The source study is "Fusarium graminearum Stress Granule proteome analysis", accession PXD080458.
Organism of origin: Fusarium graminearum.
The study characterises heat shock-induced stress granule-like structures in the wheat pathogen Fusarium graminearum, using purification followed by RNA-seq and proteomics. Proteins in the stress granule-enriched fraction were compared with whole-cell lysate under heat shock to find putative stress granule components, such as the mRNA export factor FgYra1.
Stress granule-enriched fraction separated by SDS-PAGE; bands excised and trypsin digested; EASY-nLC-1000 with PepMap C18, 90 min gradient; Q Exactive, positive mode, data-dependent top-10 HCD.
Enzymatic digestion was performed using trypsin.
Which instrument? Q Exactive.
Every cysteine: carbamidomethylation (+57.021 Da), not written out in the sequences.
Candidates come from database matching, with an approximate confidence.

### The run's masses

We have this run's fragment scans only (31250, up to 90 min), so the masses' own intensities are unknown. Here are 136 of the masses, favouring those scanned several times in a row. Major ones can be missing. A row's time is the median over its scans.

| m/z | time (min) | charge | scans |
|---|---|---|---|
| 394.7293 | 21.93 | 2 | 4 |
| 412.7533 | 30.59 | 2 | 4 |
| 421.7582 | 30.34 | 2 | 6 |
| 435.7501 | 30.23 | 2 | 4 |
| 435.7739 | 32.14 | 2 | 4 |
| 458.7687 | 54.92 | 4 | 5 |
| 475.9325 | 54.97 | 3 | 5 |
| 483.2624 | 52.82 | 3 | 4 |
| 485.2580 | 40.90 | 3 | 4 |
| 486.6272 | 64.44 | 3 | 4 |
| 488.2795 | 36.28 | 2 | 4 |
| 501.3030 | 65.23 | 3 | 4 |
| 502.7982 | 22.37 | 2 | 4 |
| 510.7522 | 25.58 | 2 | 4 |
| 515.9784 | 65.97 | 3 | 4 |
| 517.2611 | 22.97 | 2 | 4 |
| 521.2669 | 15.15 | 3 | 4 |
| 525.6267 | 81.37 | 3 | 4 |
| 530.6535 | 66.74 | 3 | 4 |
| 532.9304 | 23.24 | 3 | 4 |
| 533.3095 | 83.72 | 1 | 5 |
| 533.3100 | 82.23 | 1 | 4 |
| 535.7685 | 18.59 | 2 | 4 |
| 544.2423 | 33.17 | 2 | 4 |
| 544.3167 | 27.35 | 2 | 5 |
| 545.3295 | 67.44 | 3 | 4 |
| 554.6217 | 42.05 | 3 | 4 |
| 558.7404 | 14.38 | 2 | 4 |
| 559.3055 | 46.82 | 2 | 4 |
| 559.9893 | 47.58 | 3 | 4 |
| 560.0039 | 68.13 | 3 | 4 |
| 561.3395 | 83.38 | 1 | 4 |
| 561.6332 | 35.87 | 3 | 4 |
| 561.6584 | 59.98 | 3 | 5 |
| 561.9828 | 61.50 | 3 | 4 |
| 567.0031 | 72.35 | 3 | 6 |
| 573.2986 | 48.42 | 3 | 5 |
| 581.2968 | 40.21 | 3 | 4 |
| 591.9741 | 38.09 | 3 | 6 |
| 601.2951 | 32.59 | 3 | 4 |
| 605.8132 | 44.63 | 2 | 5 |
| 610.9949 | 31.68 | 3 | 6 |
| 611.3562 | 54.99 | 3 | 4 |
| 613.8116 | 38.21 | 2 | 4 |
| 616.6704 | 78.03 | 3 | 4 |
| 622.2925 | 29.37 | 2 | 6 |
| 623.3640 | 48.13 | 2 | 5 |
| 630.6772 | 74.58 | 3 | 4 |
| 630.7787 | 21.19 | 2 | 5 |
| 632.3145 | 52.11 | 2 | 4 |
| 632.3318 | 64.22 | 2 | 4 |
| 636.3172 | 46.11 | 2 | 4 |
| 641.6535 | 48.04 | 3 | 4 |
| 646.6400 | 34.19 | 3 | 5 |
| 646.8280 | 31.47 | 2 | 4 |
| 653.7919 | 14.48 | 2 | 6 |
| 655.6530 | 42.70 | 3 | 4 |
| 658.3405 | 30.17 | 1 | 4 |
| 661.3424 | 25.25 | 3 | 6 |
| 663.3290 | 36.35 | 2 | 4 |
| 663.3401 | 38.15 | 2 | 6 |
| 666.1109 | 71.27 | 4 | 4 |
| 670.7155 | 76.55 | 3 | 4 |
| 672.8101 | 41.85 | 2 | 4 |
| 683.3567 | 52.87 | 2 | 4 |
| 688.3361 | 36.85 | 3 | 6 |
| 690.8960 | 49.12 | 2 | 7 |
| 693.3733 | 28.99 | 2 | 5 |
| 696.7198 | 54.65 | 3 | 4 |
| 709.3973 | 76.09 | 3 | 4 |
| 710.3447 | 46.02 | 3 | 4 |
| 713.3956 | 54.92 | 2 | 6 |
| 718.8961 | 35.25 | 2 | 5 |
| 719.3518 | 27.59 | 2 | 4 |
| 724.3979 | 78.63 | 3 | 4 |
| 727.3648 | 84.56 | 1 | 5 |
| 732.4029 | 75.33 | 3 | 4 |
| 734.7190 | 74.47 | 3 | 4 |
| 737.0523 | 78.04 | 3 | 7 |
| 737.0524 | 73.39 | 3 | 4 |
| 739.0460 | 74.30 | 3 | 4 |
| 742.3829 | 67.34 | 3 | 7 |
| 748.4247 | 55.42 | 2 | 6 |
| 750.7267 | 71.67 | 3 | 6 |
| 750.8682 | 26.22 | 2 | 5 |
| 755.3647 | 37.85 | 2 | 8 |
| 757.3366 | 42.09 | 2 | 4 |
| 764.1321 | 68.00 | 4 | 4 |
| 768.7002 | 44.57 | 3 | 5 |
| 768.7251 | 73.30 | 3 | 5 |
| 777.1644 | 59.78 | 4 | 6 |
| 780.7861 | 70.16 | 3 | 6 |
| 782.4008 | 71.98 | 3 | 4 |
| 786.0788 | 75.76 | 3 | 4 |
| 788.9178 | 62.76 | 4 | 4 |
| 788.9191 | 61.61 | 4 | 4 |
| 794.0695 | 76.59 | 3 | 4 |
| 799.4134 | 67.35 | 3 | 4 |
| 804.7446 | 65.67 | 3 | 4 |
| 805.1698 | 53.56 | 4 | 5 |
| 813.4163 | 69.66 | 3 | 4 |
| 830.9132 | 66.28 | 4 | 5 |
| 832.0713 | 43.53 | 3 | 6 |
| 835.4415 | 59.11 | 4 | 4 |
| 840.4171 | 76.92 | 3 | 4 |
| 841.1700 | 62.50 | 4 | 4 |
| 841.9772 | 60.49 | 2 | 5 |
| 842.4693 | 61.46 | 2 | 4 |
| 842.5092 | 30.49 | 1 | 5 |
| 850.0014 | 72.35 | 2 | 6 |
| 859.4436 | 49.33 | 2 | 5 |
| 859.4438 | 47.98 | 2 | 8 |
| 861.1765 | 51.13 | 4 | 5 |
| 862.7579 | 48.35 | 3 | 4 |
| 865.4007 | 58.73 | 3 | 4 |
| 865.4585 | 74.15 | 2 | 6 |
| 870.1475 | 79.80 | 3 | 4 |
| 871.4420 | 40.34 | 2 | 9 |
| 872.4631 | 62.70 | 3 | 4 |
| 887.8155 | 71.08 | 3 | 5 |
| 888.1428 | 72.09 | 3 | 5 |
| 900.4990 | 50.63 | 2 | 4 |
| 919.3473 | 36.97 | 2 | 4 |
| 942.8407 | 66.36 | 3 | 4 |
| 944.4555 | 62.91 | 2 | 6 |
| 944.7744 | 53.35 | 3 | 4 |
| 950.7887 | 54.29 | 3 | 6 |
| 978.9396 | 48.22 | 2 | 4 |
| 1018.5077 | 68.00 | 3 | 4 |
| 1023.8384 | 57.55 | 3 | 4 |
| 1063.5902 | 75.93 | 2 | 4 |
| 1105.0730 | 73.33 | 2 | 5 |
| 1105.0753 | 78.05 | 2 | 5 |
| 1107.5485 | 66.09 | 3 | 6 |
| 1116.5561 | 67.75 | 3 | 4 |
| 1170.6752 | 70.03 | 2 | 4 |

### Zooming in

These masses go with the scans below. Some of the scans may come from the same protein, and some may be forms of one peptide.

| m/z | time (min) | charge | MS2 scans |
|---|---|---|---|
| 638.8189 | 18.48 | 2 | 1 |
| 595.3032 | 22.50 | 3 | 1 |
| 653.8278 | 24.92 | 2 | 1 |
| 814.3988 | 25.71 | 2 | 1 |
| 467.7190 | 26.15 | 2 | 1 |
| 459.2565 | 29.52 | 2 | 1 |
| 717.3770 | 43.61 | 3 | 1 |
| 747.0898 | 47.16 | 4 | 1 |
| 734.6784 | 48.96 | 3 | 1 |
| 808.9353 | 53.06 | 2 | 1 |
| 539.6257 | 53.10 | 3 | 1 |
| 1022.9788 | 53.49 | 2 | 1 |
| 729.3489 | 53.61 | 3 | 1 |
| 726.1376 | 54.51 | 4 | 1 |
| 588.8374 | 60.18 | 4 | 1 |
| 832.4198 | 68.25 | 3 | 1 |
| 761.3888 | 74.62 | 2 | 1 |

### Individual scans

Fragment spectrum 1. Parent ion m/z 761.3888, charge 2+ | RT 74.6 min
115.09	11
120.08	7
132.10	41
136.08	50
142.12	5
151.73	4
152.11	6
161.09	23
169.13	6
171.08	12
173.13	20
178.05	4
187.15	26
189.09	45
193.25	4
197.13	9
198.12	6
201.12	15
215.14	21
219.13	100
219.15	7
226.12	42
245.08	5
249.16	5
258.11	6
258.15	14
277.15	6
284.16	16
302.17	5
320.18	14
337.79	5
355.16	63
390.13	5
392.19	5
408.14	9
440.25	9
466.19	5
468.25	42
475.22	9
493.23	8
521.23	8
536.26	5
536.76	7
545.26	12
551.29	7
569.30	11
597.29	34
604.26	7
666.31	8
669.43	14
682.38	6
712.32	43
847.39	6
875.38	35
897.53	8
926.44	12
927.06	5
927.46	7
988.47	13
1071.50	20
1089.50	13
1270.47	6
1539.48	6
Interpreted peaks: 132.10 -> y1 +L | 219.13 -> y2 +S | 320.18 -> y3 +T | 215.14 -> b2 +LT | 440.25 -> b4 +PQ | 569.30 -> b5 +E | 682.38 -> b6 +I | 926.44 -> b8 +ED | 1089.50 -> b9 +Y | 201.12 -> y2-H2O | 302.17 -> y3-H2O | 197.13 -> b2-H2O | 551.29 -> b5-H2O | 1071.50 -> b9-H2O | 187.15 -> a2 | 355.16 -> internal-PQE | 390.13 -> internal-EDY-H2O | 392.19 -> internal-DYL | 408.14 -> internal-EDY | 468.25 -> internal-PQEI | 493.23 -> internal-DYLT | 597.29 -> internal-PQEIE | 712.32 -> internal-PQEIED | 136.08 -> Imm-Y
Candidate sequences:
  LTPQEIEDYLTSL (99%)
Source protein: Proteasome subunit alpha type (FUG_LOCUS72900, A0A2H3GN39, Gibberella zeae)

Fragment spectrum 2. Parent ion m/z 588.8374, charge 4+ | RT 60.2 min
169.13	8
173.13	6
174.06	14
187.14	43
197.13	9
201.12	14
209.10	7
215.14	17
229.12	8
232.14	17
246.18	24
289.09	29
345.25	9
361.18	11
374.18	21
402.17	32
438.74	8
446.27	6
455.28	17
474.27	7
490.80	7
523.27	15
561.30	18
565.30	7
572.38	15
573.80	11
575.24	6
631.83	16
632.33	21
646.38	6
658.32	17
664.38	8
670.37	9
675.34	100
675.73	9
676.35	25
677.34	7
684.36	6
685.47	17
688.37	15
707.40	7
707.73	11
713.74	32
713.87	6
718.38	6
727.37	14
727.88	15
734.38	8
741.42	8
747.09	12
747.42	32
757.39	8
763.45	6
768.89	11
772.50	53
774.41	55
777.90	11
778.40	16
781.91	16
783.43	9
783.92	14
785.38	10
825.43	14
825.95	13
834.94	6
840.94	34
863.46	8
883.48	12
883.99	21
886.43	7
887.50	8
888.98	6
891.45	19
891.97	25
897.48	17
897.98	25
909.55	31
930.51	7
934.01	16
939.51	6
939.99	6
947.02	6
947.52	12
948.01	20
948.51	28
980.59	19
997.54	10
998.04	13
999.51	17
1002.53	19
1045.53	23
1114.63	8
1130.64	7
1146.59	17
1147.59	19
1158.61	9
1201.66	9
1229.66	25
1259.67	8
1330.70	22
Interpreted peaks: 246.18 -> y2 +VK | 345.25 -> y3 +V | 173.13 -> y3^2+ | 572.38 -> y6 +GGI | 685.47 -> y7 +L | 772.50 -> y8 +S | 909.55 -> y9 +H | 455.28 -> y9^2+ | 980.59 -> y10 +A | 490.80 -> y10^2+ | 747.09 -> y21^3+ | 215.14 -> b2 +LT | 886.43 -> b8 | 999.51 -> b9 +I | 1259.67 -> b11 +IF | 948.01 -> b18^2+ | 446.27 -> y9-H2O^2+ | 197.13 -> b2-H2O | 825.43 -> b15-H2O^2+ | 187.14 -> a2 | 747.42 -> y21^3+ isotope | 948.51 -> b18^2+ isotope
Candidate sequences:
  LTDSSERPIIFIAHSLGGIVVK (98%)
Source protein: Uncharacterized protein (FUG_LOCUS561011, A0A4E9ELQ2, Gibberella zeae)

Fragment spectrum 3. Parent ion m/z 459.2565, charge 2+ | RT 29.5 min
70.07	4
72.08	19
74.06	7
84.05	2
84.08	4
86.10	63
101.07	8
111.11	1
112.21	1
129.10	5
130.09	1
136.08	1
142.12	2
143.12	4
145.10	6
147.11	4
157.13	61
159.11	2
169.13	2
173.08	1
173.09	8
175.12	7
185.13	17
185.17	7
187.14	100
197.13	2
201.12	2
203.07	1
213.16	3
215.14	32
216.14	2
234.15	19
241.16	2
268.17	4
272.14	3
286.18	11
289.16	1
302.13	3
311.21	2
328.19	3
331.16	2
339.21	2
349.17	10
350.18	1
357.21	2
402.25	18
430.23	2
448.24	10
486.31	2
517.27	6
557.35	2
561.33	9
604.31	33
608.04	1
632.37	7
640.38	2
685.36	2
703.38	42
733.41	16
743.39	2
Interpreted peaks: 175.12 -> y1 +R | 289.16 -> y2 +N | 402.25 -> y3 +L | 517.27 -> y4 +D | 604.31 -> y5 +S | 703.38 -> y6 +V | 215.14 -> b2 +TL | 743.39 -> b7 | 272.14 -> y2-NH3 | 685.36 -> y6-H2O | 197.13 -> b2-H2O | 74.06 -> a1 | 187.14 -> a2 | 185.17 -> internal-LV-CO | 203.07 -> internal-SD | 213.16 -> internal-LV | 302.13 -> internal-VSD | 72.08 -> Imm-V | 86.10 -> Imm-L/I
Candidate sequences:
  TLVSDLNR (99%)
Source protein: Uncharacterized protein (FUG_LOCUS561011, A0A4E9ELQ2, Gibberella zeae)

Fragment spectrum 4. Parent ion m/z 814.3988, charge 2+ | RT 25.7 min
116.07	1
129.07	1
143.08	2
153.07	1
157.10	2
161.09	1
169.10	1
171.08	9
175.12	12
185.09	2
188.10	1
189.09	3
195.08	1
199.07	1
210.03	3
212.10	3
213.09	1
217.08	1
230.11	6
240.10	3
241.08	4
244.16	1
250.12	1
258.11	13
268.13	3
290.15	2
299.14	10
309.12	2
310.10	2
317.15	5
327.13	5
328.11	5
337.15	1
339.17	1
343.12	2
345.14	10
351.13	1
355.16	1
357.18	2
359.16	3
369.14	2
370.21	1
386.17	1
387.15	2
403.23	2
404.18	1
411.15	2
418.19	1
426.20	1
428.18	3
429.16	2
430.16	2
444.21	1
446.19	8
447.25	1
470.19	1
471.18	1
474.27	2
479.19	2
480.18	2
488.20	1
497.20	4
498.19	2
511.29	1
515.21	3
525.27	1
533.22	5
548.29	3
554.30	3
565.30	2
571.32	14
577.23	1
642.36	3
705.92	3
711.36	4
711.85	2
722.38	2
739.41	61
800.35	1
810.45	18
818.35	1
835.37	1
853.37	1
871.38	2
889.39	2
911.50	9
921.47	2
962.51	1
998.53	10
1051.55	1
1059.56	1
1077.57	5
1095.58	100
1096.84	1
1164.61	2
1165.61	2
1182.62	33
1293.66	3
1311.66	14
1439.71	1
Interpreted peaks: 175.12 -> y1 +R | 290.15 -> y2 +D | 403.23 -> y3 +L | 474.27 -> y4 +A | 571.32 -> y5 +P | 642.36 -> y6 +A | 739.41 -> y7 +P | 810.45 -> y8 +A | 911.50 -> y9 +T | 998.53 -> y10 +S | 1095.58 -> y11 +P | 548.29 -> y11^2+ | 1182.62 -> y12 +S | 1311.66 -> y13 +E | 1439.71 -> y14 +Q | 189.09 -> b2 +ST | 317.15 -> b3 +Q | 446.19 -> b4 +E | 533.22 -> b5 +S | 818.35 -> b8 +PST | 889.39 -> b9 +A | 554.30 -> y5-NH3 | 722.38 -> y7-NH3 | 447.25 -> y9-H2O^2+ | 1077.57 -> y11-H2O | 1164.61 -> y12-H2O | 1293.66 -> y13-H2O | 711.36 -> y14-H2O^2+ | 711.85 -> y14-NH3^2+ | 171.08 -> b2-H2O | 299.14 -> b3-H2O | 428.18 -> b4-H2O | 429.16 -> b4-NH3 | 515.21 -> b5-H2O | 800.35 -> b8-H2O | 871.38 -> b9-H2O | 161.09 -> a2 | 418.19 -> a4 | 157.10 -> internal-SP-CO | 169.10 -> internal-AP | 185.09 -> internal-SP | 199.07 -> internal-ES-H2O | 212.10 -> internal-TQ-H2O | 217.08 -> internal-ES | 230.11 -> internal-TQ | 240.10 -> internal-QE-H2O | 258.11 -> internal-QE | 327.13 -> internal-QES-H2O | 345.14 -> internal-QES | 357.18 -> internal-PSTA | 359.16 -> internal-TQE | 525.27 -> internal-PSTAPA | 565.30 -> internal-PAPALD | 1165.61 -> y12-H2O isotope
Candidate sequences:
  STQESPSTAPAPALDR (99%)
Source protein: Uncharacterized protein (FUG_LOCUS561011, A0A4E9ELQ2, Gibberella zeae)

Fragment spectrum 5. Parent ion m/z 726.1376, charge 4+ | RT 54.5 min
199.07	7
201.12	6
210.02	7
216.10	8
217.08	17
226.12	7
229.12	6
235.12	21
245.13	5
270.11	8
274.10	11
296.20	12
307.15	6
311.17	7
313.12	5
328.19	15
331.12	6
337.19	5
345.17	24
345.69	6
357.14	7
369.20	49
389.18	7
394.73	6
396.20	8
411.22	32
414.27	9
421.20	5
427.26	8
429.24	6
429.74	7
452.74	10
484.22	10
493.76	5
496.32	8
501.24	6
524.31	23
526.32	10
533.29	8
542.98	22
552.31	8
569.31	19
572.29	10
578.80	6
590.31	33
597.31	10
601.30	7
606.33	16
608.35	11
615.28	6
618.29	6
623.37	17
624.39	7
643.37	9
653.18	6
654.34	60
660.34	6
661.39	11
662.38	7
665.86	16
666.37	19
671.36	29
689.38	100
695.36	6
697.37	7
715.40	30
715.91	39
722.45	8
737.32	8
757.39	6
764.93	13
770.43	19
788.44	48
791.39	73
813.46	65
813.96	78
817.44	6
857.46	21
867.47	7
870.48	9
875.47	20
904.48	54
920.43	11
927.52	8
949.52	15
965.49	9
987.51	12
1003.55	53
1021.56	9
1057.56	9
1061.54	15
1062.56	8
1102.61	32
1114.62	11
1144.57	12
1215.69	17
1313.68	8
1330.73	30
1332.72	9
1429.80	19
Interpreted peaks: 369.20 -> y3 +GHR | 484.22 -> y4 +D | 597.31 -> y5 +L | 654.34 -> y6 +G | 791.39 -> y7 +H | 396.20 -> y7^2+ | 904.48 -> y8 +I | 452.74 -> y8^2+ | 1003.55 -> y9 +V | 1102.61 -> y10 +V | 1215.69 -> y11 +I | 608.35 -> y11^2+ | 1330.73 -> y12 +D | 665.86 -> y12^2+ | 1429.80 -> y13 +V | 715.40 -> y13^2+ | 764.93 -> y14^2+ +V | 813.46 -> y15^2+ +P | 870.48 -> y16^2+ +N | 949.52 -> y18^2+ +GT | 1057.56 -> y20^2+ +SE | 235.12 -> b2 +HP | 533.29 -> b5 +QGL | 590.31 -> b6 +G | 689.38 -> b7 +V | 788.44 -> b8 +V | 394.73 -> b8^2+ | 875.47 -> b9 +S | 1061.54 -> b11 +EG | 1313.68 -> y12-NH3 | 345.17 -> b3-H2O | 572.29 -> b6-H2O | 671.36 -> b7-H2O | 770.43 -> b8-H2O | 857.46 -> b9-H2O | 429.24 -> b9-H2O^2+ | 987.51 -> b10-NH3 | 493.76 -> b10-H2O^2+ | 1144.57 -> b12-H2O | 199.07 -> internal-SE-H2O | 201.12 -> internal-DI-CO | 216.10 -> internal-TN | 217.08 -> internal-SE | 226.12 -> internal-PQ | 229.12 -> internal-DI | 274.10 -> internal-SEG | 296.20 -> internal-PVV | 311.17 -> internal-NPV | 328.19 -> internal-VDI | 411.22 -> internal-PVVD | 427.26 -> internal-VVDI | 524.31 -> internal-PVVDI | 623.37 -> internal-PVVDIV | 429.74 -> b9-H2O^2+ isotope | 666.37 -> y12^2+ isotope | 715.91 -> y13^2+ isotope | 813.96 -> y15^2+ isotope
Candidate sequences:
  HPQGLGVVSEGTNPVVDIVVIHGLDGHR (99%)
Source protein: Uncharacterized protein (FUG_LOCUS561011, A0A4E9ELQ2, Gibberella zeae)

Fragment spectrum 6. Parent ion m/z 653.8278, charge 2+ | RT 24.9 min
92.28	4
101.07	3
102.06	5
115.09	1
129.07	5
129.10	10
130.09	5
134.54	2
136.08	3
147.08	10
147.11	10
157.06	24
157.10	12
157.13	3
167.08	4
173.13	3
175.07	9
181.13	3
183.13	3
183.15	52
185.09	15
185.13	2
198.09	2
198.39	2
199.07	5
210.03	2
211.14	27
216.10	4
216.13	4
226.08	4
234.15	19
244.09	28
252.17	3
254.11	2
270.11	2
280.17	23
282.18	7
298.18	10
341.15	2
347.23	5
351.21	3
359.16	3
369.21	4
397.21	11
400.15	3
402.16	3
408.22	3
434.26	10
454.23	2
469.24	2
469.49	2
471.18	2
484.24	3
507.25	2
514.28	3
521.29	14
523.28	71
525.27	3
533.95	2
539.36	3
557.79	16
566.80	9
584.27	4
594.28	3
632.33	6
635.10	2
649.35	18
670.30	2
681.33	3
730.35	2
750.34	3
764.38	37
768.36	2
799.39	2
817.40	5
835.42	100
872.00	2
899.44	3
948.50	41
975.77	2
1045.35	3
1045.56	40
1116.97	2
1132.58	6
Interpreted peaks: 147.11 -> y1 +K | 234.15 -> y2 +S | 347.23 -> y3 +L | 434.26 -> y4 +S | 521.29 -> y5 +S | 649.35 -> y6 +Q | 764.38 -> y7 +D | 835.42 -> y8 +A | 948.50 -> y9 +L | 1045.56 -> y10 +P | 523.28 -> y10^2+ | 1132.58 -> y11 +S | 566.80 -> y11^2+ | 175.07 -> b2 +SS | 359.16 -> b4 +SP | 129.10 -> y1-H2O | 130.09 -> y1-NH3 | 216.13 -> y2-H2O | 632.33 -> y6-NH3 | 817.40 -> y8-H2O | 514.28 -> y10-H2O^2+ | 557.79 -> y11-H2O^2+ | 157.06 -> b2-H2O | 244.09 -> b3-H2O | 341.15 -> b4-H2O | 454.23 -> b5-H2O | 525.27 -> b6-H2O | 768.36 -> b8-H2O | 147.08 -> a2 | 157.10 -> internal-SP-CO | 157.13 -> internal-LA-CO | 167.08 -> internal-SP-H2O | 183.15 -> internal-PL-CO | 185.09 -> internal-SP | 185.13 -> internal-LA | 198.09 -> internal-QS-H2O | 211.14 -> internal-PL | 216.10 -> internal-QS | 280.17 -> internal-SPL-H2O | 282.18 -> internal-PLA | 298.18 -> internal-SPL | 369.21 -> internal-SPLA | 397.21 -> internal-PLAD | 402.16 -> internal-ADQS | 101.07 -> Imm-Q
Candidate sequences:
  SSSPLADQSSLSK (99%)
Source protein: Proteasome subunit alpha type (FUG_LOCUS72900, A0A2H3GN39, Gibberella zeae)

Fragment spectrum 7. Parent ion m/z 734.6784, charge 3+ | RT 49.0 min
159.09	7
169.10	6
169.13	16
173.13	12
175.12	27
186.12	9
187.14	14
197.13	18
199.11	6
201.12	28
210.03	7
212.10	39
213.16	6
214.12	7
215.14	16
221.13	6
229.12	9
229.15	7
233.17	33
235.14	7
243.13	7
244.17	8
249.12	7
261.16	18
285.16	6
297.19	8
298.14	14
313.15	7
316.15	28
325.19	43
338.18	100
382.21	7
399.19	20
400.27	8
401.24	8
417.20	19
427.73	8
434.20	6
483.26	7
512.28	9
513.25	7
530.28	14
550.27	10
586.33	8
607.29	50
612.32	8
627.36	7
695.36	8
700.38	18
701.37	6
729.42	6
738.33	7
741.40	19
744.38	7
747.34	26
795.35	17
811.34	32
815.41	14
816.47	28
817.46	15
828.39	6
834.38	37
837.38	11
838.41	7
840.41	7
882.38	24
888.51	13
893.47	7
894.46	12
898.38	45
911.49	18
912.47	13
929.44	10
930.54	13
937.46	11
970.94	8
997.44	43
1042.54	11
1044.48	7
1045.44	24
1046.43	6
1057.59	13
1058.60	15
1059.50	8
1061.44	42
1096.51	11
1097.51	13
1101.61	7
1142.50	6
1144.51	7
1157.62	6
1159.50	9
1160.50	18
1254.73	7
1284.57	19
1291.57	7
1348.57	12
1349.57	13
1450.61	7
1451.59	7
Interpreted peaks: 175.12 -> y1 +R | 338.18 -> y2 +Y | 550.27 -> y4 +PD | 607.29 -> y5 +G | 811.34 -> y7 +GM[+15.9949] | 898.38 -> y8 +S | 1061.44 -> y9 +Y | 1160.50 -> y10 +V | 1348.57 -> y12 +GM | 201.12 -> b2 +IS | 316.15 -> b3 +D | 530.28 -> b5 +IT | 911.49 -> b9 | 1042.54 -> b10 +M | 747.34 -> y7-CH4SO | 834.38 -> y8-CH4SO | 997.44 -> y9-CH4SO | 1096.51 -> y10-CH4SO | 1142.50 -> y10-H2O | 1284.57 -> y12-CH4SO | 298.14 -> b3-H2O | 512.28 -> b5-H2O | 893.47 -> b9-H2O | 894.46 -> b9-NH3 | 173.13 -> a2 | 285.16 -> internal-NIG | 313.15 -> internal-TPN | 325.19 -> internal-PNI | 382.21 -> internal-PNIG | 417.20 -> internal-SDIT | 513.25 -> internal-PNIGM | 612.32 -> internal-PNIGMV | 1097.51 -> y10-CH4SO isotope | 1349.57 -> y12 isotope
Candidate sequences:
  ISDITPNIGMVYSGM[+15.9949]GPDYR (95%)
Source protein: Proteasome subunit alpha type (FUG_LOCUS72900, A0A2H3GN39, Gibberella zeae)

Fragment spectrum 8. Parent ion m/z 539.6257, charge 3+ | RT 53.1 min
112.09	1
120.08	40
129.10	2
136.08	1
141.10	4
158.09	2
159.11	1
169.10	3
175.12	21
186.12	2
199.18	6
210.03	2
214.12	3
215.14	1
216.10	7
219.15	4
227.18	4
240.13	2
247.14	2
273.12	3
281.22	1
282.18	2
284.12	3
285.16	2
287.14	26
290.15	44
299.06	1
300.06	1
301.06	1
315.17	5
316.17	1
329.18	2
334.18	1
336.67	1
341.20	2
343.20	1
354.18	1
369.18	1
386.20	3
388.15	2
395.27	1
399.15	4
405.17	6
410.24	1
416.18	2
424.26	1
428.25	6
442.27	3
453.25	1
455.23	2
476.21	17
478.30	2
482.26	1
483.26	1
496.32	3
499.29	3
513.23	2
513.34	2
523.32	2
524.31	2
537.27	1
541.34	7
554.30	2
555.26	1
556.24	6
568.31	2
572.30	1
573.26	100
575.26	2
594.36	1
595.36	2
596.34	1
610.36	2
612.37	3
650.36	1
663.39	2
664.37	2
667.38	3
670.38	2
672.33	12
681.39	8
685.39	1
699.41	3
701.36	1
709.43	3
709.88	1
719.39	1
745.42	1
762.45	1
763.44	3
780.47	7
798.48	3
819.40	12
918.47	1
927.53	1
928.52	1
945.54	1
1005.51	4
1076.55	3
Interpreted peaks: 175.12 -> y1 +R | 290.15 -> y2 +D | 405.17 -> y3 +D | 476.21 -> y4 +A | 573.26 -> y5 +P | 287.14 -> y5^2+ | 672.33 -> y6 +V | 336.67 -> y6^2+ | 819.40 -> y7 +F | 918.47 -> y8 +V | 1005.51 -> y9 +S | 1076.55 -> y10 +A | 227.18 -> b2 +IL | 442.27 -> b4 +TN | 541.34 -> b5 +V | 612.37 -> b6 +A | 699.41 -> b7 +S | 798.48 -> b8 +V | 945.54 -> b9 +F | 158.09 -> y1-NH3 | 273.12 -> y2-NH3 | 388.15 -> y3-NH3 | 555.26 -> y5-H2O | 556.24 -> y5-NH3 | 424.26 -> b4-H2O | 523.32 -> b5-H2O | 524.31 -> b5-NH3 | 594.36 -> b6-H2O | 681.39 -> b7-H2O | 780.47 -> b8-H2O | 927.53 -> b9-H2O | 928.52 -> b9-NH3 | 199.18 -> a2 | 513.34 -> a5 | 141.10 -> internal-PA-CO | 169.10 -> internal-PA | 186.12 -> internal-NV-CO | 214.12 -> internal-NV | 215.14 -> internal-LT | 216.10 -> internal-TN | 219.15 -> internal-VF-CO | 247.14 -> internal-VF | 284.12 -> internal-PAD | 285.16 -> internal-NVA | 315.17 -> internal-TNV | 316.17 -> internal-SVF-H2O | 329.18 -> internal-LTN | 334.18 -> internal-SVF | 386.20 -> internal-TNVA | 399.15 -> internal-PADD | 428.25 -> internal-LTNV | 112.09 -> Imm-R-NH3 | 120.08 -> Imm-F
Candidate sequences:
  ILTNVASVFVPADDR (99%)
Source protein: Uncharacterized protein (FUG_LOCUS561011, A0A4E9ELQ2, Gibberella zeae)

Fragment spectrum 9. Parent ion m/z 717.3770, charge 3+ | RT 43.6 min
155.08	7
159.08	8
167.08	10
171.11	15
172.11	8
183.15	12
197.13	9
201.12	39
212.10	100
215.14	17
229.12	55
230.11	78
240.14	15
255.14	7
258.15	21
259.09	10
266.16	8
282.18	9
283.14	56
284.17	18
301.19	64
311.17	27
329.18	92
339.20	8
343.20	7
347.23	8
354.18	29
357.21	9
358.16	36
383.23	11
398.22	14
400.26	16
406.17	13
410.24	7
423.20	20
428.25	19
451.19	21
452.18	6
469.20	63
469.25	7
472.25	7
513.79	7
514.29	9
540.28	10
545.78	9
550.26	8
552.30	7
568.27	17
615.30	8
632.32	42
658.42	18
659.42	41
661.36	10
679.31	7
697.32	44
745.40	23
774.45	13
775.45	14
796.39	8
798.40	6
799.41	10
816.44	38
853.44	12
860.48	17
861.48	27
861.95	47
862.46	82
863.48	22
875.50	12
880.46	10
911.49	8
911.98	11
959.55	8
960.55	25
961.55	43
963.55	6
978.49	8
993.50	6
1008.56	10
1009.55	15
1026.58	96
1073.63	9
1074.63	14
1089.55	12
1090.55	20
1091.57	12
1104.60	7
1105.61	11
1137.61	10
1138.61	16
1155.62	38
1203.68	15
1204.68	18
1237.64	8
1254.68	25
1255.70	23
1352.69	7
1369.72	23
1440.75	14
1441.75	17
Interpreted peaks: 284.17 -> y2 +HK | 398.22 -> y3 +N | 469.25 -> y4 +A | 632.32 -> y5 +Y | 745.40 -> y6 +I | 816.44 -> y7 +A | 1026.58 -> y9 +PI | 513.79 -> y9^2+ | 1155.62 -> y10 +E | 1254.68 -> y11 +V | 1369.72 -> y12 +D | 1440.75 -> y13 +A | 861.95 -> y16^2+ +PGQ | 911.49 -> y17^2+ +V | 159.08 -> b2 +AS | 230.11 -> b3 +A | 329.18 -> b4 +V | 428.25 -> b5 +V | 266.16 -> y2-H2O | 615.30 -> y5-NH3 | 799.41 -> y7-NH3 | 1009.55 -> y9-NH3 | 1137.61 -> y10-H2O | 1352.69 -> y12-NH3 | 853.44 -> y16-NH3^2+ | 212.10 -> b3-H2O | 311.17 -> b4-H2O | 410.24 -> b5-H2O | 978.49 -> b11-NH3 | 993.50 -> b20-H2O^2+ | 301.19 -> a4 | 400.26 -> a5 | 240.14 -> internal-SAV-H2O | 258.15 -> internal-SAV | 282.18 -> internal-PIA | 283.14 -> internal-PGQ | 354.18 -> internal-PGQA | 357.21 -> internal-SAVV | 469.20 -> internal-PGQAD | 568.27 -> internal-PGQADV | 1441.75 -> y13 isotope
Candidate sequences:
  ASAVVPGQADVEPIAIYANHK (99%)
Source protein: Uncharacterized protein (FUG_LOCUS561011, A0A4E9ELQ2, Gibberella zeae)
Likely also present: ITITQTISGTGALR (2+, m/z 716.41): 215.14 -> b2 | 661.36 -> y7 | 774.45 -> y8 | 875.50 -> y9 | 1104.60 -> y11

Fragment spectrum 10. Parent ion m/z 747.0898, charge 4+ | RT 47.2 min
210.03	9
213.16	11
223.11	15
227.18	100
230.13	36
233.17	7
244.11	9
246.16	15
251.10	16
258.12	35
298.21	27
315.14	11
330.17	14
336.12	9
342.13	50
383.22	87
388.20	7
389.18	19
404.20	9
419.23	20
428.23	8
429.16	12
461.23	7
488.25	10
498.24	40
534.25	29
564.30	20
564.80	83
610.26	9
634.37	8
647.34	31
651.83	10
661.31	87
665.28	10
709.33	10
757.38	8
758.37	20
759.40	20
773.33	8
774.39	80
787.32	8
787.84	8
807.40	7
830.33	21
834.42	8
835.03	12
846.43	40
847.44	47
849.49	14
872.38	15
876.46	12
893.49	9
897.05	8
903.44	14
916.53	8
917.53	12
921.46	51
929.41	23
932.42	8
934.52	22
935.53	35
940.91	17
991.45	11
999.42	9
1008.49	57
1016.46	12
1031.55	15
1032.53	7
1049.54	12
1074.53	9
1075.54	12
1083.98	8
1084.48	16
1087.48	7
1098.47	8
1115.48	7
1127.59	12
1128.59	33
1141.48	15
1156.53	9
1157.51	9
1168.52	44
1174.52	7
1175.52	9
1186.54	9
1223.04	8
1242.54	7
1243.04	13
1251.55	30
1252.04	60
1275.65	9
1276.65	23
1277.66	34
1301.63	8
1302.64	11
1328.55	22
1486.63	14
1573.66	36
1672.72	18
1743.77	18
Interpreted peaks: 246.16 -> y2 +AR | 383.22 -> y3 +H | 498.24 -> y4 +D | 661.31 -> y5 +Y | 774.39 -> y6 +L | 921.46 -> y7 +F | 461.23 -> y7^2+ | 1008.49 -> y8 +S | 1168.52 -> y9 +C | 1328.55 -> y10 +C | 1486.63 -> y12 +GT | 1573.66 -> y13 +S | 1672.72 -> y14 +V | 1743.77 -> y15 +A | 872.38 -> y15^2+ | 940.91 -> y16^2+ +H | 991.45 -> y17^2+ +T | 1083.98 -> y19^2+ +AN | 1141.48 -> y20^2+ +D | 227.18 -> b2 +IL | 298.21 -> b3 +A | 903.44 -> y7-H2O | 1242.54 -> y22-H2O^2+ | 230.13 -> internal-AW-CO | 244.11 -> internal-WG | 258.12 -> internal-AW | 336.12 -> internal-GYD | 1084.48 -> y19^2+ isotope | 1243.04 -> y22-H2O^2+ isotope
Candidate sequences:
  ILAWGYDANTHAVSGTCCSFLYDHAR (99%)
Source protein: Uncharacterized protein (FUG_LOCUS561011, A0A4E9ELQ2, Gibberella zeae)

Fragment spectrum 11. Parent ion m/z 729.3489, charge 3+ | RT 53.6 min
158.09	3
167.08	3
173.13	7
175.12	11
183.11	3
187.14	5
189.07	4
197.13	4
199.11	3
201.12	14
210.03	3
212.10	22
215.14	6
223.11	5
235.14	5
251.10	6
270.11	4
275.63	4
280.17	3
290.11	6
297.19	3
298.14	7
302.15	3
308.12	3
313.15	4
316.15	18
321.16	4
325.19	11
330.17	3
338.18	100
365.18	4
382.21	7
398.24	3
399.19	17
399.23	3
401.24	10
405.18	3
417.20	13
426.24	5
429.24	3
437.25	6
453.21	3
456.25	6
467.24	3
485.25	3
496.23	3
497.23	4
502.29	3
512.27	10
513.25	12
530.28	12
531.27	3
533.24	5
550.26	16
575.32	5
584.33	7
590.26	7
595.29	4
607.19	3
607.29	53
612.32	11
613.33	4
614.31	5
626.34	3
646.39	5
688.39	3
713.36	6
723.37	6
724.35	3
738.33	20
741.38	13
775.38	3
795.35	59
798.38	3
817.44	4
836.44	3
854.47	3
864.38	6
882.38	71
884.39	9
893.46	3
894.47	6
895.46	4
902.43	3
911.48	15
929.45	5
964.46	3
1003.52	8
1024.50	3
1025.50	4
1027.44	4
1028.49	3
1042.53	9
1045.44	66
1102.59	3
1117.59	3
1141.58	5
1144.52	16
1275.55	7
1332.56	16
Compared with scan 7, the neutral mass is about 15.99 Da lighter. Shared peaks include that scan's b3, b5, b9, b10, y1, y2, y4 and y5. Shifted by that mass: that scan's y7 to 795.35, y8 to 882.38, y9 to 1045.44, y10 to 1144.52, y12 to 1332.56.
Interpreted peaks: 175.12 -> y1 +R | 338.18 -> y2 +Y | 453.21 -> y3 +D | 550.26 -> y4 +P | 275.63 -> y4^2+ | 607.29 -> y5 +G | 738.33 -> y6 +M | 795.35 -> y7 +G | 882.38 -> y8 +S | 1045.44 -> y9 +Y | 1144.52 -> y10 +V | 1275.55 -> y11 +M | 1332.56 -> y12 +G | 201.12 -> b2 +IS | 316.15 -> b3 +D | 429.24 -> b4 +I | 530.28 -> b5 +T | 741.38 -> b7 +PN | 854.47 -> b8 +I | 911.48 -> b9 +G | 1042.53 -> b10 +M | 1141.58 -> b11 +V | 158.09 -> y1-NH3 | 321.16 -> y2-NH3 | 533.24 -> y4-NH3 | 590.26 -> y5-NH3 | 1027.44 -> y9-H2O | 183.11 -> b2-H2O | 298.14 -> b3-H2O | 512.27 -> b5-H2O | 723.37 -> b7-H2O | 724.35 -> b7-NH3 | 1024.50 -> b10-H2O | 1025.50 -> b10-NH3 | 173.13 -> a2 | 401.24 -> a4 | 502.29 -> a5 | 187.14 -> internal-IT-CO | 189.07 -> internal-GM | 197.13 -> internal-IT-H2O | 199.11 -> internal-TP | 212.10 -> internal-PN | 215.14 -> internal-IT | 223.11 -> internal-YS-CO | 251.10 -> internal-YS | 270.11 -> internal-GPD | 290.11 -> internal-YSG-H2O | 302.15 -> internal-IGM | 308.12 -> internal-YSG | 313.15 -> internal-TPN | 325.19 -> internal-PNI | 330.17 -> internal-DIT | 382.21 -> internal-PNIG | 417.20 -> internal-SDIT | 426.24 -> internal-ITPN | 513.25 -> internal-PNIGM | 612.32 -> internal-PNIGMV
Candidate sequences:
  ISDITPNIGMVYSGMGPDYR (99%)
Source protein: Proteasome subunit alpha type (FUG_LOCUS72900, A0A2H3GN39, Gibberella zeae)

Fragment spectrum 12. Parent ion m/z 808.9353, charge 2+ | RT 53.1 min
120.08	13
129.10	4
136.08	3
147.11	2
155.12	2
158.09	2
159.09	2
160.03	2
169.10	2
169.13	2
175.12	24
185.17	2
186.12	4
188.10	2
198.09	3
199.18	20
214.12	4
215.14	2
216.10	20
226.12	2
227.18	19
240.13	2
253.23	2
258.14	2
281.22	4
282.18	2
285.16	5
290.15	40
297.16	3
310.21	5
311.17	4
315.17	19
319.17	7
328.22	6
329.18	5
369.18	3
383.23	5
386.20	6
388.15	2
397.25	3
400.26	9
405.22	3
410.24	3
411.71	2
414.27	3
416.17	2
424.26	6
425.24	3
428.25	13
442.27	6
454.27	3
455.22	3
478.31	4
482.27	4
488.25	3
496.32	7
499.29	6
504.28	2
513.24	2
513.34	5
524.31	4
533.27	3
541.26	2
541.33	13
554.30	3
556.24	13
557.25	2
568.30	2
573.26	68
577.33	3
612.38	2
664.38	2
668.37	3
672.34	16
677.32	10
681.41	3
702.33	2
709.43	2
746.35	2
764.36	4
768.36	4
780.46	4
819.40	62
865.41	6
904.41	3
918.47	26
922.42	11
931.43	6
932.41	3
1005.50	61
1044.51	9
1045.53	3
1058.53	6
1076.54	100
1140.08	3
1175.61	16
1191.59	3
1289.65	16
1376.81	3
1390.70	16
Same neutral mass as scan 8, in a different charge state and at about the same time. The peaks in common include that scan's y1, y2, y5, y6, y7, y8, y9 and y10.
Interpreted peaks: 175.12 -> y1 +R | 290.15 -> y2 +D | 573.26 -> y5 +PAD | 672.34 -> y6 +V | 819.40 -> y7 +F | 918.47 -> y8 +V | 1005.50 -> y9 +S | 1076.54 -> y10 +A | 1175.61 -> y11 +V | 1289.65 -> y12 +N | 1390.70 -> y13 +T | 227.18 -> b2 +IL | 328.22 -> b3 +T | 442.27 -> b4 +N | 541.33 -> b5 +V | 158.09 -> y1-NH3 | 388.15 -> y3-NH3 | 556.24 -> y5-NH3 | 1058.53 -> y10-H2O | 310.21 -> b3-H2O | 424.26 -> b4-H2O | 425.24 -> b4-NH3 | 524.31 -> b5-NH3 | 780.46 -> b8-H2O | 199.18 -> a2 | 414.27 -> a4 | 513.34 -> a5 | 169.10 -> internal-PA | 186.12 -> internal-NV-CO | 188.10 -> internal-TN-CO | 198.09 -> internal-TN-H2O | 214.12 -> internal-NV | 215.14 -> internal-LT | 216.10 -> internal-TN | 240.13 -> internal-VAS-H2O | 258.14 -> internal-VAS | 285.16 -> internal-NVA | 297.16 -> internal-TNV-H2O | 311.17 -> internal-LTN-H2O | 315.17 -> internal-TNV | 329.18 -> internal-LTN | 386.20 -> internal-TNVA | 405.22 -> internal-ASVF | 428.25 -> internal-LTNV | 120.08 -> Imm-F
Candidate sequences:
  ILTNVASVFVPADDR (99%)
Source protein: Uncharacterized protein (FUG_LOCUS561011, A0A4E9ELQ2, Gibberella zeae)
Likely also present: TEEHVTAYLFAELGTSGSVDGSR (3+, m/z 809.39): 319.17 -> y3 | 533.27 -> y5 | 677.32 -> y7 | 764.36 -> y8 | 768.36 -> b7 | 865.41 -> y9 | 922.42 -> y10 | 1044.51 -> b9

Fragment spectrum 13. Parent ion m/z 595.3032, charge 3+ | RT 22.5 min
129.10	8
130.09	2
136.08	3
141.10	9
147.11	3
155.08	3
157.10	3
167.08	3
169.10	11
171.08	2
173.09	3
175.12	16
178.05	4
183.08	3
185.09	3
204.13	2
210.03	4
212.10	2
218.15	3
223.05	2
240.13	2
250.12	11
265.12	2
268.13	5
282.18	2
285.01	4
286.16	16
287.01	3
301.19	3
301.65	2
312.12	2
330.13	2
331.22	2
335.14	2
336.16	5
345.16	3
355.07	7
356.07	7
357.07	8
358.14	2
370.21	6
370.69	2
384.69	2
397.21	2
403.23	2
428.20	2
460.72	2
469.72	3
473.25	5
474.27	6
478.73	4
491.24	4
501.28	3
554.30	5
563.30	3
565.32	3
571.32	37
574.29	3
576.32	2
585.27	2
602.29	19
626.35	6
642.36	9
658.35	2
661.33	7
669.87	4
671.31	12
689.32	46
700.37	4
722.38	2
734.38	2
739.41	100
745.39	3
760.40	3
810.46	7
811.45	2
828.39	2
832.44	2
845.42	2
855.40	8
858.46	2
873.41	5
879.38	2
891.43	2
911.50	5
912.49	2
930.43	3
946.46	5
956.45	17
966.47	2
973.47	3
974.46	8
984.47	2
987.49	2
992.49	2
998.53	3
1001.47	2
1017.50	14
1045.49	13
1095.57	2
Against scan 4, the neutral mass is about 156.10 Da heavier. The peaks in common include scan 4's y3, y4, y5, y6, y7, y9, y10 and y11. Moved by the same mass: that scan's b3 to 473.25 (b4 here), b4 to 602.29 (b5 here), b5 to 689.32 (b6 here), b8 to 974.46 (b9 here), b9 to 1045.49 (b10 here).
Interpreted peaks: 175.12 -> y1 +R | 403.23 -> y3 +LD | 474.27 -> y4 +A | 571.32 -> y5 +P | 286.16 -> y5^2+ | 642.36 -> y6 +A | 739.41 -> y7 +P | 370.21 -> y7^2+ | 911.50 -> y9 +TA | 998.53 -> y10 +S | 1095.57 -> y11 +P | 473.25 -> b4 | 602.29 -> b5 +E | 301.65 -> b5^2+ | 689.32 -> b6 +S | 873.41 -> b8 +PS | 974.46 -> b9 +T | 1045.49 -> b10 +A | 554.30 -> y5-NH3 | 722.38 -> y7-NH3 | 585.27 -> b5-NH3 | 671.31 -> b6-H2O | 336.16 -> b6-H2O^2+ | 384.69 -> b7-H2O^2+ | 855.40 -> b8-H2O | 428.20 -> b8-H2O^2+ | 956.45 -> b9-H2O | 478.73 -> b9-H2O^2+ | 661.33 -> a6 | 845.42 -> a8 | 946.46 -> a9 | 1017.50 -> a10 | 141.10 -> internal-AP-CO | 155.08 -> internal-TA-H2O | 157.10 -> internal-SP-CO | 167.08 -> internal-SP-H2O | 169.10 -> internal-AP | 173.09 -> internal-TA | 185.09 -> internal-SP | 240.13 -> internal-APA | 282.18 -> internal-PAL | 397.21 -> internal-PALD
Candidate sequences:
  RSTQESPSTAPAPALDR (99%)
Source protein: Uncharacterized protein (FUG_LOCUS561011, A0A4E9ELQ2, Gibberella zeae)

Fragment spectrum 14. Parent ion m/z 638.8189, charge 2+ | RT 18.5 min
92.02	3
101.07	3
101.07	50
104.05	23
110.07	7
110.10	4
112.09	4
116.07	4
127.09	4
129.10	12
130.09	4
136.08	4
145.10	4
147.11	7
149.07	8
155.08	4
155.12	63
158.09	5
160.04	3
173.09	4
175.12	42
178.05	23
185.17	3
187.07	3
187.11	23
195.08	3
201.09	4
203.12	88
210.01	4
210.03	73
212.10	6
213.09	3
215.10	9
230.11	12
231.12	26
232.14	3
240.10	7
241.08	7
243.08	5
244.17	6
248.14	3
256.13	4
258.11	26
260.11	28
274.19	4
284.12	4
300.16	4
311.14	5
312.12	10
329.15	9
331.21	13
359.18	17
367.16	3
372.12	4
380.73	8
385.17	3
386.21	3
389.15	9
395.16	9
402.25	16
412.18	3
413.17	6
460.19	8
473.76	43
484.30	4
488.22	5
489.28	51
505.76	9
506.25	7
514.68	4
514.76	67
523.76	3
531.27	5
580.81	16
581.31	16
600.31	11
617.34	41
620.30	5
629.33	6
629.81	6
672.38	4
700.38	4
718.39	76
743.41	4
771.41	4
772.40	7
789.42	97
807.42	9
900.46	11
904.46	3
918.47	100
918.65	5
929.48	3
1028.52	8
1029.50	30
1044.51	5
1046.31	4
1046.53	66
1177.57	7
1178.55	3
Interpreted peaks: 175.12 -> y1 +R | 274.19 -> y2 +V | 331.21 -> y3 +G | 402.25 -> y4 +A | 489.28 -> y5 +S | 617.34 -> y6 +Q | 718.39 -> y7 +T | 789.42 -> y8 +A | 918.47 -> y9 +E | 1046.53 -> y10 +Q | 523.76 -> y10^2+ | 1177.57 -> y11 +M | 231.12 -> b2 +VM | 359.18 -> b3 +Q | 488.22 -> b4 +E | 158.09 -> y1-NH3 | 600.31 -> y6-NH3 | 700.38 -> y7-H2O | 771.41 -> y8-H2O | 772.40 -> y8-NH3 | 386.21 -> y8-H2O^2+ | 900.46 -> y9-H2O | 1028.52 -> y10-H2O | 1029.50 -> y10-NH3 | 514.76 -> y10-H2O^2+ | 203.12 -> a2 | 629.81 -> precursor-H2O^2+ | 145.10 -> internal-AT-CO | 155.08 -> internal-AT-H2O | 173.09 -> internal-AT | 201.09 -> internal-EA | 212.10 -> internal-TQ-H2O | 230.11 -> internal-TQ | 240.10 -> internal-QE-H2O | 258.11 -> internal-QE | 260.11 -> internal-MQ | 311.14 -> internal-QEA-H2O | 329.15 -> internal-QEA | 389.15 -> internal-MQE | 460.19 -> internal-MQEA | 101.07 -> Imm-Q | 104.05 -> Imm-M | 112.09 -> Imm-R-NH3
Candidate sequences:
  VMQEATQSAGVR (99%)
Source protein: Proteasome subunit alpha type (FUG_LOCUS72900, A0A2H3GN39, Gibberella zeae)

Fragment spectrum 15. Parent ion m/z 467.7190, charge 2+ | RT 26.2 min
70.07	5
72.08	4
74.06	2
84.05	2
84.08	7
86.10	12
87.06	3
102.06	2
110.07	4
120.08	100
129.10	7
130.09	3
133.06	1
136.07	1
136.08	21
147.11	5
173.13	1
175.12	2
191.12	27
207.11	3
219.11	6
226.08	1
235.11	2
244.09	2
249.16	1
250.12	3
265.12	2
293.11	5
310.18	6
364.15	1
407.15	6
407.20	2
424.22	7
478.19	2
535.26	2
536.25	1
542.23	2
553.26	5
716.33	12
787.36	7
Interpreted peaks: 147.11 -> y1 +K | 310.18 -> y2 +Y | 424.22 -> y3 +N | 553.26 -> y4 +E | 716.33 -> y5 +Y | 787.36 -> y6 +A | 219.11 -> b2 +FA | 129.10 -> y1-H2O | 130.09 -> y1-NH3 | 407.20 -> y3-NH3 | 535.26 -> y4-H2O | 191.12 -> a2 | 207.11 -> internal-AY-CO | 226.08 -> internal-EN-H2O | 235.11 -> internal-AY | 244.09 -> internal-EN | 265.12 -> internal-YE-CO | 293.11 -> internal-YE | 364.15 -> internal-AYE | 478.19 -> internal-AYEN | 84.05 -> Imm-E-H2O | 84.08 -> Imm-K-NH3 | 87.06 -> Imm-N | 102.06 -> Imm-E | 120.08 -> Imm-F | 136.08 -> Imm-Y
Candidate sequences:
  FAYENYK (99%)
Source protein: Uncharacterized protein (FUG_LOCUS561011, A0A4E9ELQ2, Gibberella zeae)

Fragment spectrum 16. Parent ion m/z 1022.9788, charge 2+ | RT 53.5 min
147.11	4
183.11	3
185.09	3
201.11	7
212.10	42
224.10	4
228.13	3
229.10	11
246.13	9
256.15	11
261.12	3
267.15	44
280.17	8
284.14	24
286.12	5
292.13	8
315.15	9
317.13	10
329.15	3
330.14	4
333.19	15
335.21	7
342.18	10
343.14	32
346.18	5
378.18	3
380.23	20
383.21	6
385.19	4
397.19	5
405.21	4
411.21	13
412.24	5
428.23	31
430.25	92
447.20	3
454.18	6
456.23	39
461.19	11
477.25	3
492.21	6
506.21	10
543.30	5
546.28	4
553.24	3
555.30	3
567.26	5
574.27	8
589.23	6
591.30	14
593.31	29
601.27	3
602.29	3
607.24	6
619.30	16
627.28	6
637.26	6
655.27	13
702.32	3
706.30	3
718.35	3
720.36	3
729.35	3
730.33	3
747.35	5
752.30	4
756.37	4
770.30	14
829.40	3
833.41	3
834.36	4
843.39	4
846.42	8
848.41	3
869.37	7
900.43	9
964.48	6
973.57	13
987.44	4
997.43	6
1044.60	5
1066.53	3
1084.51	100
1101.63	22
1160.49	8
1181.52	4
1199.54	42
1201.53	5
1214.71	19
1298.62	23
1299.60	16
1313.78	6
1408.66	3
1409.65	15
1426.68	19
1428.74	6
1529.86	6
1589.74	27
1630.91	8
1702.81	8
Interpreted peaks: 147.11 -> y1 +K | 333.19 -> y2 +W | 430.25 -> y3 +P | 593.31 -> y4 +Y | 756.37 -> y5 +Y | 843.39 -> y6 +S | 900.43 -> y7 +G | 987.44 -> y8 +S | 1084.51 -> y9 +P | 1199.54 -> y10 +D | 1298.62 -> y11 +V | 1426.68 -> y12 +Q | 1589.74 -> y13 +Y | 1702.81 -> y14 +L | 212.10 -> b3 +GGP | 343.14 -> b4 +M | 456.23 -> b5 +L | 619.30 -> b6 +Y | 747.35 -> b7 +Q | 846.42 -> b8 +V | 412.24 -> y3-H2O | 1181.52 -> y10-H2O | 1408.66 -> y12-H2O | 1409.65 -> y12-NH3 | 601.27 -> b6-H2O | 729.35 -> b7-H2O | 730.33 -> b7-NH3 | 829.40 -> b8-NH3 | 315.15 -> a4 | 428.23 -> a5 | 591.30 -> a6 | 185.09 -> internal-PS | 201.11 -> internal-PM-CO | 228.13 -> internal-QV | 229.10 -> internal-PM | 256.15 -> internal-PW-CO | 261.12 -> internal-YP | 284.14 -> internal-PW | 286.12 -> internal-GPM | 292.13 -> internal-YQ | 329.15 -> internal-PSGS | 342.18 -> internal-PML | 405.21 -> internal-LYQ | 447.20 -> internal-YPW | 492.21 -> internal-PSGSY | 655.27 -> internal-PSGSYY
Candidate sequences:
  GGPMLYQVDPSGSYYPWK (99%)
Source protein: Proteasome subunit alpha type (FUG_LOCUS72900, A0A2H3GN39, Gibberella zeae)

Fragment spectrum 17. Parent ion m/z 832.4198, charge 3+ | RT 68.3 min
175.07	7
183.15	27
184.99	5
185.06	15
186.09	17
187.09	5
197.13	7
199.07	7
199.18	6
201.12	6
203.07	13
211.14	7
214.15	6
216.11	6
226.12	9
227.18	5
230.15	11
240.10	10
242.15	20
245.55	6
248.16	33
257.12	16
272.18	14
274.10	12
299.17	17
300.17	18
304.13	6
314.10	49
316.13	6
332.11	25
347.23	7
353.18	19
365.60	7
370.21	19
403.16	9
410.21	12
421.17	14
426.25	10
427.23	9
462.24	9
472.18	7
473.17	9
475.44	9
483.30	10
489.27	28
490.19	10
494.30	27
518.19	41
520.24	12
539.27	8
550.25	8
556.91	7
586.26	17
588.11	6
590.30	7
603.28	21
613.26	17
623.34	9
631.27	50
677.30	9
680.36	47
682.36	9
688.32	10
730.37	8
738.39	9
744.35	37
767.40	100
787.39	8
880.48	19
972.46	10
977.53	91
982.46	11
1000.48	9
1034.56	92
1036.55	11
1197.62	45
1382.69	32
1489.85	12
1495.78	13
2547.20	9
Interpreted peaks: 248.16 -> y2 +TK | 347.23 -> y3 +V | 494.30 -> y4 +F | 623.34 -> y5 +E | 680.36 -> y6 +G | 767.40 -> y7 +S | 880.48 -> y8 +I | 977.53 -> y9 +P | 489.27 -> y9^2+ | 1034.56 -> y10 +G | 1197.62 -> y11 +Y | 1382.69 -> y13 +GQ | 1495.78 -> y14 +L | 203.07 -> b2 +DS | 332.11 -> b3 +E | 518.19 -> b4 +W | 631.27 -> b5 +L | 744.35 -> b6 +L | 1000.48 -> b8 +QQ | 230.15 -> y2-H2O | 185.06 -> b2-H2O | 314.10 -> b3-H2O | 613.26 -> b5-H2O | 982.46 -> b8-H2O | 175.07 -> a2 | 603.28 -> a5 | 183.15 -> internal-PI-CO | 186.09 -> internal-GQ | 199.18 -> internal-LL-CO | 201.12 -> internal-IS | 211.14 -> internal-PI | 214.15 -> internal-LQ-CO | 227.18 -> internal-LL | 242.15 -> internal-LQ | 257.12 -> internal-QQ | 272.18 -> internal-WL-CO | 274.10 -> internal-SGE | 299.17 -> internal-QLG | 300.17 -> internal-WL | 316.13 -> internal-EW | 370.21 -> internal-LQQ | 403.16 -> internal-SEW | 421.17 -> internal-SGEF | 427.23 -> internal-QQLG | 462.24 -> internal-LGQY
Candidate sequences:
  DSEWLLQQLGQYGPISGEFVTK (99%)
Source protein: Uncharacterized protein (FUG_LOCUS561011, A0A4E9ELQ2, Gibberella zeae)

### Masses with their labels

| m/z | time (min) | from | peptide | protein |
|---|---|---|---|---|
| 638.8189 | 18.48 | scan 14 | VMQEATQSAGVR | Proteasome subunit alpha type (A0A2H3GN39) |
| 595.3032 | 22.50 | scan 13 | RSTQESPSTAPAPALDR | Uncharacterized protein (A0A4E9ELQ2) |
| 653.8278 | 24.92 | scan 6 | SSSPLADQSSLSK | Proteasome subunit alpha type (A0A2H3GN39) |
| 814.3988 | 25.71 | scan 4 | STQESPSTAPAPALDR | Uncharacterized protein (A0A4E9ELQ2) |
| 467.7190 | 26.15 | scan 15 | FAYENYK | Uncharacterized protein (A0A4E9ELQ2) |
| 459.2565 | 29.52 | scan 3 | TLVSDLNR | Uncharacterized protein (A0A4E9ELQ2) |
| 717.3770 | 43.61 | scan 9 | ASAVVPGQADVEPIAIYANHK | Uncharacterized protein (A0A4E9ELQ2) |
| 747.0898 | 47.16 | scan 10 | ILAWGYDANTHAVSGTCCSFLYDHAR | Uncharacterized protein (A0A4E9ELQ2) |
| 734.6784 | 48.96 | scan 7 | ISDITPNIGMVYSGM[+15.9949]GPDYR | Proteasome subunit alpha type (A0A2H3GN39) |
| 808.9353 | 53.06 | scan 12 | ILTNVASVFVPADDR | Uncharacterized protein (A0A4E9ELQ2) |
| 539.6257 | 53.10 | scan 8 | ILTNVASVFVPADDR | Uncharacterized protein (A0A4E9ELQ2) |
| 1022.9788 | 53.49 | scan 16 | GGPMLYQVDPSGSYYPWK | Proteasome subunit alpha type (A0A2H3GN39) |
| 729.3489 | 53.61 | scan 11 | ISDITPNIGMVYSGMGPDYR | Proteasome subunit alpha type (A0A2H3GN39) |
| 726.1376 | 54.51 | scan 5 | HPQGLGVVSEGTNPVVDIVVIHGLDGHR | Uncharacterized protein (A0A4E9ELQ2) |
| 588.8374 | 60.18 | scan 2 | LTDSSERPIIFIAHSLGGIVVK | Uncharacterized protein (A0A4E9ELQ2) |
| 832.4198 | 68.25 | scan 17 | DSEWLLQQLGQYGPISGEFVTK | Uncharacterized protein (A0A4E9ELQ2) |
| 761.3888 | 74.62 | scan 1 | LTPQEIEDYLTSL | Proteasome subunit alpha type (A0A2H3GN39) |

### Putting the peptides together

- Scans 1, 6, 7, 11, 14 and 16: 5 peptides of Proteasome subunit alpha type (FUG_LOCUS72900, A0A2H3GN39, Gibberella zeae). These scans cover residues 51-83, 117-128, 172-189 and 267-279 of its 279 residues.
- Scans 2, 3, 4, 5, 8, 9, 10, 12, 13, 15 and 17: 10 peptides of Uncharacterized protein (FUG_LOCUS561011, A0A4E9ELQ2, Gibberella zeae). These scans cover residues 20-64, 90-123, 127-148, 193-207, 215-243 and 258-278 of its 1062 residues.